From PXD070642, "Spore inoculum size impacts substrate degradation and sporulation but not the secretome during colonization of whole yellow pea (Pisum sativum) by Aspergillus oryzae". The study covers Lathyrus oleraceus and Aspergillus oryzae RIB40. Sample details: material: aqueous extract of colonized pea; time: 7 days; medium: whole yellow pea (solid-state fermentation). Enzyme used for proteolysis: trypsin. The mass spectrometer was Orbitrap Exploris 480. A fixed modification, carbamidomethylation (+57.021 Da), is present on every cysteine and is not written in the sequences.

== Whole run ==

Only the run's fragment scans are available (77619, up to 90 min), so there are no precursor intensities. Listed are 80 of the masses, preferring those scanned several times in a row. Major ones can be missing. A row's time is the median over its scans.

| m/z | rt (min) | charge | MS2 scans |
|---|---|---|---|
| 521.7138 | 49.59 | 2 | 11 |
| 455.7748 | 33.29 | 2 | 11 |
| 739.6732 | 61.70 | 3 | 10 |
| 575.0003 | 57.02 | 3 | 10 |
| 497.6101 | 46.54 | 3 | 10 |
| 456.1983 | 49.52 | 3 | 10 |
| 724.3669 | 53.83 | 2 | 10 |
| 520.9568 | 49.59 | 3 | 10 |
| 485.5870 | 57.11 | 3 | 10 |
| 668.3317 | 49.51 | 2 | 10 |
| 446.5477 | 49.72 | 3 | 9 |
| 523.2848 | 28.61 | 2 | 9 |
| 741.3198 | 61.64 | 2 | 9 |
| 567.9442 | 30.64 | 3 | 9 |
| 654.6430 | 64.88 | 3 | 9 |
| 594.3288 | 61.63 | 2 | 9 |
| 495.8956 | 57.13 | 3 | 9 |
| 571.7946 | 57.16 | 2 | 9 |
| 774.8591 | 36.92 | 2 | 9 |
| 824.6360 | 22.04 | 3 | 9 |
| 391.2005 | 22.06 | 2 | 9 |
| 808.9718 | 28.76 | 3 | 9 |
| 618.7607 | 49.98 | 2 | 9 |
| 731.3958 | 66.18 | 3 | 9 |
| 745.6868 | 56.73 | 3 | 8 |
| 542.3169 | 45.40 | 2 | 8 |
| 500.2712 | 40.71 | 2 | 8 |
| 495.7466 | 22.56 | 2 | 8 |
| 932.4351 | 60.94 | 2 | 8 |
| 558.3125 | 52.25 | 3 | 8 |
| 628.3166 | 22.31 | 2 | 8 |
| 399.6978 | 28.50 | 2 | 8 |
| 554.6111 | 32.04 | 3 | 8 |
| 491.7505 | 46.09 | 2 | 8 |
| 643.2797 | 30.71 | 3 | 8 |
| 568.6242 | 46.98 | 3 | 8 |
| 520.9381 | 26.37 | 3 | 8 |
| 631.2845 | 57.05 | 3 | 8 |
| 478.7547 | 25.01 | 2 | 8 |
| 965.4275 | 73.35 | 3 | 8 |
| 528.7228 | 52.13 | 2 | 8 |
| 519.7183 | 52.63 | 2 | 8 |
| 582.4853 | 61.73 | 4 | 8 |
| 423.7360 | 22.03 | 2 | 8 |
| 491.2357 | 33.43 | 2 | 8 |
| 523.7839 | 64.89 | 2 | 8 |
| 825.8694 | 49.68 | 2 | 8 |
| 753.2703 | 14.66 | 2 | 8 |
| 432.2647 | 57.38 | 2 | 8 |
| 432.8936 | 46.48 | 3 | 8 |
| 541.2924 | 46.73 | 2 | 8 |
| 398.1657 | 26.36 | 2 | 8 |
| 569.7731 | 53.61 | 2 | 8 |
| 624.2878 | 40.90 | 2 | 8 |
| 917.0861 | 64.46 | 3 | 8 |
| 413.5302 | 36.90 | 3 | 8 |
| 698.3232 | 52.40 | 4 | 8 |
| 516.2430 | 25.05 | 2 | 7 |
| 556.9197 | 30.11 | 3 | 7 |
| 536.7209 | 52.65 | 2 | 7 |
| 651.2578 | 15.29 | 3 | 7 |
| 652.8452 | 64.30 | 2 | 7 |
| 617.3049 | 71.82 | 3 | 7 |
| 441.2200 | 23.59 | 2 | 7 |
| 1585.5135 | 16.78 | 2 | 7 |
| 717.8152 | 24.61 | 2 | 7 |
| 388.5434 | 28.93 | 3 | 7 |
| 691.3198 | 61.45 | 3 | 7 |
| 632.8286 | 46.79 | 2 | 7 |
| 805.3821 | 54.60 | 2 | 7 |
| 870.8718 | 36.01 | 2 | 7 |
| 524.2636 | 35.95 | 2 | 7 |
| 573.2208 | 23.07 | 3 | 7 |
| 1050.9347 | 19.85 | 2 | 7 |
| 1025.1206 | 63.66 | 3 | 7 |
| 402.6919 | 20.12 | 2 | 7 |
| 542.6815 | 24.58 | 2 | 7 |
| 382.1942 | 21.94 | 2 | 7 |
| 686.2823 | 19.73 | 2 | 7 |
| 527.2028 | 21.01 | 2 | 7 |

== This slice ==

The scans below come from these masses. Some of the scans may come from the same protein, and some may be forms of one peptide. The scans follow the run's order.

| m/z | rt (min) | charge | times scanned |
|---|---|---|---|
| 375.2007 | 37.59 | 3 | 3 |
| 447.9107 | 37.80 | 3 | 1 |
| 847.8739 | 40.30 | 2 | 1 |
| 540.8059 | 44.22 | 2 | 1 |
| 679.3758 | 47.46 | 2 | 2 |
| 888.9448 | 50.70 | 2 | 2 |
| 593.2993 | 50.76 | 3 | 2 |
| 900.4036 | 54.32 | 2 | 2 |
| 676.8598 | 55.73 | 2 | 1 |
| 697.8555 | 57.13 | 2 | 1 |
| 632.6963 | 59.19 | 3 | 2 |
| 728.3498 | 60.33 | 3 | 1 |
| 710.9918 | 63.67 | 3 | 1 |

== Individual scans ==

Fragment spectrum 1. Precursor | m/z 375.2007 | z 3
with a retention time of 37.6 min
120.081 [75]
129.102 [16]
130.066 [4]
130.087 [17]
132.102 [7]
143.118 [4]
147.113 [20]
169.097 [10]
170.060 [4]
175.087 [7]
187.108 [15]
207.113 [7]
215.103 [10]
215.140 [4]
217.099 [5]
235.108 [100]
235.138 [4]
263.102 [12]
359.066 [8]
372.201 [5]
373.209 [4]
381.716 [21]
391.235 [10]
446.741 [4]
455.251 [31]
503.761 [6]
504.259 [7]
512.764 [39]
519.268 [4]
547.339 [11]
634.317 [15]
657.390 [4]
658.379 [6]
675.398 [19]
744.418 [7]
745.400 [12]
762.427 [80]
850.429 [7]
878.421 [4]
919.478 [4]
Peaks accounted for: imm(F) at 120.081; y1-H2O at 129.102; y1-NH3 at 130.087; y1 at 147.113; a2 at 187.108; int. FS-CO at 207.113; b2 at 215.103; int. FS-H2O at 217.099; int. FS at 235.108; int. DF at 263.102; int. SQR at 372.201; y6-NH3++ at 373.209; y6++ at 381.716; y3 at 391.235; y7-NH3++ at 446.741; y7++ at 455.251; y8-H2O++ at 503.761; y8-H2O++ M+1 at 504.259; y8++ at 512.764; int. FSQR at 519.268; y4 at 547.339; y5 at 675.398; y6-H2O at 744.418; y6-NH3 at 745.400; y6 at 762.427
Possible sequences:
- VDFSQRPFK (0.99)
From: Thioredoxin reductase (AO090009000289, Q2UUJ7)

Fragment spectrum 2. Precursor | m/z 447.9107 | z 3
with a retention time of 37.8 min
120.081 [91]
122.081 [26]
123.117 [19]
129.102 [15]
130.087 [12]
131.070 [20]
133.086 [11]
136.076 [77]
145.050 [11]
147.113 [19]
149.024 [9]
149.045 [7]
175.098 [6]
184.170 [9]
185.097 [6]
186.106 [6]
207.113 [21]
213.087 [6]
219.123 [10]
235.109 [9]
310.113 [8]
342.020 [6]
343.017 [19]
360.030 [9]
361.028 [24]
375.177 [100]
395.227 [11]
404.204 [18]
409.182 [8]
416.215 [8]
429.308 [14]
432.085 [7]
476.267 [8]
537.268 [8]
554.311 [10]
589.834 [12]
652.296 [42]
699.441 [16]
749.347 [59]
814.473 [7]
Peaks accounted for: y1-H2O at 129.102; y1-NH3 at 130.087; imm(Y) at 136.076; y1 at 147.113; a2 at 207.113; b2 at 235.109; int. GHD at 310.113; int. VGHD at 409.182; y9++ at 476.267; y11++ at 554.311; y12++ at 589.834; y7 at 699.441; y8 at 814.473
Possible sequences:
- YAVGHDPATALVK (0.99)
From: Thioredoxin reductase (AO090009000289, Q2UUJ7)

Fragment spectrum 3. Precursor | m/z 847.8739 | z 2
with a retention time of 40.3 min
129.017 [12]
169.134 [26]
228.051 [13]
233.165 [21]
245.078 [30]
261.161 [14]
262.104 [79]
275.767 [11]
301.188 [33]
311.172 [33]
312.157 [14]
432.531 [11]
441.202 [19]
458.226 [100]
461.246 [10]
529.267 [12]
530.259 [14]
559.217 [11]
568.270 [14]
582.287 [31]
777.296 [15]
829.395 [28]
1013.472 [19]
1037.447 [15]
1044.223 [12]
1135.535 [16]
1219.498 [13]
Peaks accounted for: a2 at 233.165; y2-NH3 at 245.078; b2 at 261.161; y2 at 262.104; int. PVN at 311.172; y4-NH3 at 441.202; y4 at 458.226; b4 at 461.246; y5 at 529.267; b5-H2O at 530.259; b10 at 1037.447
Possible sequences:
- FIAESESSGEEAPVNE (0.90)
From: Thioredoxin reductase (AO090009000289, Q2UUJ7)

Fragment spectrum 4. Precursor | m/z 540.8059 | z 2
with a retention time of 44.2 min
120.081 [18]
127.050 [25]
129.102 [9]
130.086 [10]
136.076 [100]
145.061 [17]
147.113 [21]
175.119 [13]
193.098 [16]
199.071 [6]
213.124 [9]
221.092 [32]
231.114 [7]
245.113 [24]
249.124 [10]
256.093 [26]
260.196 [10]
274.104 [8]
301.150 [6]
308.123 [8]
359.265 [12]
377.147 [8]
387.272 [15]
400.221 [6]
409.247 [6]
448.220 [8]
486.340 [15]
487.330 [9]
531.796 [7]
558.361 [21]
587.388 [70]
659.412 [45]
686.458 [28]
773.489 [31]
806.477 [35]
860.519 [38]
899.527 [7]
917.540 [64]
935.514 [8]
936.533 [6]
Peaks accounted for: int. GS-H2O at 127.050; imm(Y) at 136.076; int. GS at 145.061; y1 at 175.119; a2 at 193.098; b2 at 221.092; b3 at 308.123; b4-H2O at 377.147; y3 at 387.272; y4 at 486.340; precursor-H2O++ at 531.796; y5 at 587.388; y6 at 686.458; y7 at 773.489; y8 at 860.519; y9-H2O at 899.527; y9 at 917.540
Possible sequences:
- YGSSVTVLVR (0.99)
From: Thioredoxin reductase (AO090009000289, Q2UUJ7)

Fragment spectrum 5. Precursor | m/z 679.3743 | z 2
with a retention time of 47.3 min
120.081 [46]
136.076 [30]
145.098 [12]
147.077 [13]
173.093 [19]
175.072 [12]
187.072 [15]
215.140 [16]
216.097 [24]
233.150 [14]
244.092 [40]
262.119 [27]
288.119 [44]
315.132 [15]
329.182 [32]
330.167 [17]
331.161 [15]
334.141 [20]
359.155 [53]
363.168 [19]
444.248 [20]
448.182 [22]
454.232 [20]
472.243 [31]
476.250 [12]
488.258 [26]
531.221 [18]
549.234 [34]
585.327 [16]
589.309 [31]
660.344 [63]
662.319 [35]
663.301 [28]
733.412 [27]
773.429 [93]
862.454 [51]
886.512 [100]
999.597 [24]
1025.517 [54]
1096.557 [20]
Peaks accounted for: a2 at 145.098; b2 at 173.093; int. AD at 187.072; b3 at 288.119; a4 at 331.161; b4 at 359.155; a5 at 444.248; b5-H2O at 454.232; b5 at 472.243; y5 at 488.258; b6 at 585.327; y6 at 589.309; y7 at 660.344; y8 at 773.429; y9 at 886.512; y10 at 999.597
Possible sequences:
- TADAIIIATGANAR (0.99)
From: Thioredoxin reductase (AO090009000289, Q2UUJ7)

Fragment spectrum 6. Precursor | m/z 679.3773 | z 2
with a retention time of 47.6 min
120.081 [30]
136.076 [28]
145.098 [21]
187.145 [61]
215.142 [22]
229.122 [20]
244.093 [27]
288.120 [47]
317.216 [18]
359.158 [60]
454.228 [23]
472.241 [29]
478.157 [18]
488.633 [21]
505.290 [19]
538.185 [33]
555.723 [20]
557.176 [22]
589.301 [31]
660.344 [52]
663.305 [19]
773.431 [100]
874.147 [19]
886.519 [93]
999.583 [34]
Same precursor as scan 5 and at about the same time. Recurring here: scan 5's b3, b4, b5, y6, y7, y8, y9 and y10.
Peaks accounted for: a2 at 145.098; b3 at 288.120; b4 at 359.158; b5-H2O at 454.228; b5 at 472.241; y6 at 589.301; y7 at 660.344; y8 at 773.431; y9 at 886.519; y10 at 999.583
Possible sequences:
- TADAIIIATGANAR (0.90)
From: Thioredoxin reductase (AO090009000289, Q2UUJ7)

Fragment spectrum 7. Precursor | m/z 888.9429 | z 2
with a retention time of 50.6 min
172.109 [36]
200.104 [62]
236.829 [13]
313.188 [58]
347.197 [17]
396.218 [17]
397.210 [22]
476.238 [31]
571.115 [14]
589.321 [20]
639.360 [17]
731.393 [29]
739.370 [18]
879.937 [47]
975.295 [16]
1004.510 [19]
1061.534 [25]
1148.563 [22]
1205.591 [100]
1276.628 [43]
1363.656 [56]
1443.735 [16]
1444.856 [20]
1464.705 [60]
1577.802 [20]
Peaks accounted for: a2 at 172.109; b2 at 200.104; b3 at 313.188; y3 at 347.197; b4-NH3 at 397.210; y4 at 476.238; y5 at 589.321; y7 at 731.393; precursor-H2O++ at 879.937; y9 at 1004.510; y10 at 1061.534; y11 at 1148.563; y12 at 1205.591; y13 at 1276.628; y14 at 1363.656; y15 at 1464.705; y16 at 1577.802
Possible sequences:
- QAITSAGSGCIAALEAEK (0.99)
From: Thioredoxin reductase (AO090009000289, Q2UUJ7)

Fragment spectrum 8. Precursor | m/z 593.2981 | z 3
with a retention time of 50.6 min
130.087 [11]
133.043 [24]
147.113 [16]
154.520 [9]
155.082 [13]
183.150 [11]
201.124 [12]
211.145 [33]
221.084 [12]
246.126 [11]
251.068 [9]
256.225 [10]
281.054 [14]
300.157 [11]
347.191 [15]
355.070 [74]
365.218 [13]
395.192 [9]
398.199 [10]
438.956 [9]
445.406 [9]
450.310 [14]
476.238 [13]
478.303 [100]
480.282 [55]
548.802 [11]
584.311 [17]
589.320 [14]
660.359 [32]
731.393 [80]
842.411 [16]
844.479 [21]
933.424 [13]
Peaks accounted for: y1-NH3 at 130.087; imm(C(cam)) at 133.043; y1 at 147.113; y3 at 347.191; y4 at 476.238; y5 at 589.320; y6 at 660.359; y7 at 731.393; y8 at 844.479; b10 at 933.424
Possible sequences:
- QAITSAGSGCIAALEAEK picked at isotope +1 (0.90)
From: Thioredoxin reductase (AO090009000289, Q2UUJ7)

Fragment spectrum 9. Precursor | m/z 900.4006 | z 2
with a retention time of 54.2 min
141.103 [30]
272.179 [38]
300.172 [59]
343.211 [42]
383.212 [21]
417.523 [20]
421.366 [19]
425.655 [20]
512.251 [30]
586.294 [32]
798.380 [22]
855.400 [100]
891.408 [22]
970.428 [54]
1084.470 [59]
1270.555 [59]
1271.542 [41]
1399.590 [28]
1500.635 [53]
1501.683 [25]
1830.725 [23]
Peaks accounted for: a2 at 272.179; b2 at 300.172; y3 at 343.211; b3-H2O at 383.212; b4-H2O at 512.251; y5 at 586.294; y7 at 798.380; y8 at 855.400; precursor-H2O++ at 891.408; y9 at 970.428; y10 at 1084.470; y11 at 1270.555; y12 at 1399.590; y13 at 1500.635
Possible sequences:
- LWTEWNDGPDNEPAR (0.99)
From: Thioredoxin reductase (AO090009000289, Q2UUJ7)

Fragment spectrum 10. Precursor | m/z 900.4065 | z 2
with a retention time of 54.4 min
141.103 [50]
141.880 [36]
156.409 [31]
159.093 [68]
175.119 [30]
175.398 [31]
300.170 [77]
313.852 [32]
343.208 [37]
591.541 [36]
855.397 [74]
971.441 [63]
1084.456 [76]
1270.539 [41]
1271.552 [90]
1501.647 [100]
The same precursor as scan 9 and at about the same time. The peaks in common include scan 9's b2, y3, y8, y10 and y11.
Peaks accounted for: imm(W) at 159.093; y1 at 175.119; b2 at 300.170; y3 at 343.208; y8 at 855.397; y10 at 1084.456; y11 at 1270.539
Possible sequences:
- LWTEWNDGPDNEPAR (0.90)
From: Thioredoxin reductase (AO090009000289, Q2UUJ7)

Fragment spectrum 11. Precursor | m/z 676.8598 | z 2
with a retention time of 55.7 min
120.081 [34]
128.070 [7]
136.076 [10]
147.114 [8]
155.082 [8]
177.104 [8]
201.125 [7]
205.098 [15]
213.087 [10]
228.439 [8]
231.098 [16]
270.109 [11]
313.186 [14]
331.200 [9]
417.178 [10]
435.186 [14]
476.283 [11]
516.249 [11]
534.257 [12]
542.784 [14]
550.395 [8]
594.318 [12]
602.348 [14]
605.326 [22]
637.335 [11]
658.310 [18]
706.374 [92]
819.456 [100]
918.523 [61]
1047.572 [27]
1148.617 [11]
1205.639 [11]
Peaks accounted for: imm(F) at 120.081; a2 at 177.104; int. IS at 201.125; b2 at 205.098; int. TE-H2O at 213.087; int. TE at 231.098; b4-H2O at 417.178; b4 at 435.186; y4 at 476.283; b5-H2O at 516.249; b5 at 534.257; y11-H2O++ at 594.318; y5 at 605.326; y6 at 706.374; y7 at 819.456; y8 at 918.523; y9 at 1047.572; y10 at 1148.617; y11 at 1205.639
Possible sequences:
- FGTEVITETISR (0.90)
From: Thioredoxin reductase (AO090009000289, Q2UUJ7)

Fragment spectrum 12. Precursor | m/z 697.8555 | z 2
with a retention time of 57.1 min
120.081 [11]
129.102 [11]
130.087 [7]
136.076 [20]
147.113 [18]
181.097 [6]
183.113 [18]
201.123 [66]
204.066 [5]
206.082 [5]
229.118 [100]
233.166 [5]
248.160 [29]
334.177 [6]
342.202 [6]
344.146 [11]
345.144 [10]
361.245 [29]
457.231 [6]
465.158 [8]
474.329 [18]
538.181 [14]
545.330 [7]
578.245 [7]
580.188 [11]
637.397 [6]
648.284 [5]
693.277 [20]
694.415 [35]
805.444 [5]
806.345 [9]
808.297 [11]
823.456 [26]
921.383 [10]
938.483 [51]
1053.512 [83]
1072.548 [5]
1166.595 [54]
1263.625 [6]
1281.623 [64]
Peaks accounted for: y1-H2O at 129.102; y1-NH3 at 130.087; imm(Y) at 136.076; y1 at 147.113; a2 at 201.123; b2 at 229.118; y2 at 248.160; int. GYI at 334.177; b3 at 342.202; int. DLD at 344.146; y3 at 361.245; b4 at 457.231; int. DEGY at 465.158; y4 at 474.329; y5 at 637.397; y6 at 694.415; y7-H2O at 805.444; y7 at 823.456; b8 at 921.383; y8 at 938.483; y9 at 1053.512; y10 at 1166.595; y11 at 1281.623
Possible sequences:
- IDLDDEGYIITK (0.99)
From: Thioredoxin reductase (AO090009000289, Q2UUJ7)

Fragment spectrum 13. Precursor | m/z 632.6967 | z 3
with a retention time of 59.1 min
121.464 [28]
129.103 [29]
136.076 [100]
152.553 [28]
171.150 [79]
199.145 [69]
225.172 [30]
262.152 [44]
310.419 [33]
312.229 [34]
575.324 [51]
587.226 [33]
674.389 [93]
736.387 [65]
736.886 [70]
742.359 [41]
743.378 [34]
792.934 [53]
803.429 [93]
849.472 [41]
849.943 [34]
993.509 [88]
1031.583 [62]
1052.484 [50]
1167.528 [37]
Peaks accounted for: imm(Y) at 136.076; a2 at 171.150; b2 at 199.145; y2 at 262.152; b3 at 312.229; y15++ at 736.387; y15++ M+1 at 736.886; y16++ at 792.934; y17++ at 849.472
Possible sequences:
- VVIIGSGPAAHTAAIYLSR (0.90)
From: Thioredoxin reductase (AO090009000289, Q2UUJ7)

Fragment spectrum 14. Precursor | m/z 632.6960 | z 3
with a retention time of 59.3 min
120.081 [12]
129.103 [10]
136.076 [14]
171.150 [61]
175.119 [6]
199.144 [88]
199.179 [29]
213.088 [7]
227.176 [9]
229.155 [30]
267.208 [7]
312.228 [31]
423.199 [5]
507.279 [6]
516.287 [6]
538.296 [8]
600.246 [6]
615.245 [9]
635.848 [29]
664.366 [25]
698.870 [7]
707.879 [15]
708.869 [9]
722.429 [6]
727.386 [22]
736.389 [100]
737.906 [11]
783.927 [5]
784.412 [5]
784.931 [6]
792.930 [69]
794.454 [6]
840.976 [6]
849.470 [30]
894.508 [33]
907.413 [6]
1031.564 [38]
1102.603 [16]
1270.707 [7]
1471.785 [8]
Same precursor as scan 13 and at about the same time. The peaks in common include that scan's b2, b3, y15++, y16++ and y17++.
Peaks accounted for: imm(Y) at 136.076; a2 at 171.150; y1 at 175.119; b2 at 199.144; int. II-CO at 199.179; int. II at 227.176; b3 at 312.228; y9-H2O++ at 507.279; y9++ at 516.287; y4 at 538.296; y12++ at 635.848; y13++ at 664.366; y14-H2O++ at 698.870; y14++ at 707.879; y6 at 722.429; y15-H2O++ at 727.386; y15++ at 736.389; y16-H2O++ at 783.927; y16-NH3++ at 784.412; y16++ at 792.930; y17++ at 849.470; y8 at 894.508; y9 at 1031.564; y10 at 1102.603; y12 at 1270.707; y15 at 1471.785
Possible sequences:
- VVIIGSGPAAHTAAIYLSR (0.99)
From: Thioredoxin reductase (AO090009000289, Q2UUJ7)

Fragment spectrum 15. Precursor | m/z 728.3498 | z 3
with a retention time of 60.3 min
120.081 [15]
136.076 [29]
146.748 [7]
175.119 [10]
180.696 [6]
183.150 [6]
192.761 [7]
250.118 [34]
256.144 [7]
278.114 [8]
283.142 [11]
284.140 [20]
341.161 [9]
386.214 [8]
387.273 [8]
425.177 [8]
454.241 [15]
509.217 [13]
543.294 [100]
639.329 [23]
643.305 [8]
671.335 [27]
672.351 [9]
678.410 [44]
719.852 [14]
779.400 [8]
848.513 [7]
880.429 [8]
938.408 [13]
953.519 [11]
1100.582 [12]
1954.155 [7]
Peaks accounted for: -
Possible sequences: no reliable match

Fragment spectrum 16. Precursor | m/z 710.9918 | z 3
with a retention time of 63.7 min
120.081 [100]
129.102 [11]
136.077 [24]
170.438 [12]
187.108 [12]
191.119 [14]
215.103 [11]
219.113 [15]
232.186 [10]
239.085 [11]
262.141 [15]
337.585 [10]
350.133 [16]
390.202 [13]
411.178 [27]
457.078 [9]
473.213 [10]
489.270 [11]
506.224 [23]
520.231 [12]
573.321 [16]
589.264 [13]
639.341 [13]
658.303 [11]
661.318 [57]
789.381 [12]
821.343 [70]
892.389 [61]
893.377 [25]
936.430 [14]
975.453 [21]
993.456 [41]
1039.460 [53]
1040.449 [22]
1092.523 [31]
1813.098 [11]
Peaks accounted for: imm(F) at 120.081; y1-H2O at 129.102; imm(Y) at 136.077; int. DV-CO at 187.108; int. FA-CO at 191.119; int. DV at 215.103; int. FA at 219.113; y2 at 262.141; y3 at 390.202; y7++ at 411.178; y4 at 489.270; b5 at 506.224; y9++ at 520.231; b6-H2O at 589.264; y6 at 661.318; b8-H2O at 789.381; y7 at 821.343; y8 at 892.389; b9 at 936.430; b10-H2O at 975.453; b10 at 993.456; y9 at 1039.460; b11 at 1092.523
Possible sequences:
- PGTSYTSLEGVFACGDVQDK (0.99)
From: Thioredoxin reductase (AO090009000289, Q2UUJ7)

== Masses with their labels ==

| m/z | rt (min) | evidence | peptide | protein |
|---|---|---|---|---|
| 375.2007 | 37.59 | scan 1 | VDFSQRPFK | Thioredoxin reductase (Q2UUJ7) |
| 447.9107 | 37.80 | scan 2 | YAVGHDPATALVK | Thioredoxin reductase (Q2UUJ7) |
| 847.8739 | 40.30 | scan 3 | FIAESESSGEEAPVNE | Thioredoxin reductase (Q2UUJ7) |
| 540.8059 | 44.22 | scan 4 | YGSSVTVLVR | Thioredoxin reductase (Q2UUJ7) |
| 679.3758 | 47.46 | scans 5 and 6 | TADAIIIATGANAR | Thioredoxin reductase (Q2UUJ7) |
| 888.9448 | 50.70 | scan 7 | QAITSAGSGCIAALEAEK | Thioredoxin reductase (Q2UUJ7) |
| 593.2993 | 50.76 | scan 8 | QAITSAGSGCIAALEAEK picked at isotope +1 | Thioredoxin reductase (Q2UUJ7) |
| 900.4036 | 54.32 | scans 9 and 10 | LWTEWNDGPDNEPAR | Thioredoxin reductase (Q2UUJ7) |
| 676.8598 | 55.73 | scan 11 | FGTEVITETISR | Thioredoxin reductase (Q2UUJ7) |
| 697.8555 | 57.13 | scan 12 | IDLDDEGYIITK | Thioredoxin reductase (Q2UUJ7) |
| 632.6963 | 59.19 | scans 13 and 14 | VVIIGSGPAAHTAAIYLSR | Thioredoxin reductase (Q2UUJ7) |
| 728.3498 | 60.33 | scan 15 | unknown | - |
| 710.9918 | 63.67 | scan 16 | PGTSYTSLEGVFACGDVQDK | Thioredoxin reductase (Q2UUJ7) |

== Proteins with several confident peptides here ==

- Scans 1, 2, 3, 4, 5, 6, 7, 8, 9, 10, 11, 12, 13, 14 and 16: 11 peptides of Thioredoxin reductase (AO090009000289, Q2UUJ7). These scans cover residues 6-24, 78-127, 179-188, 252-264, 267-298 and 302-335 of its 353 residues.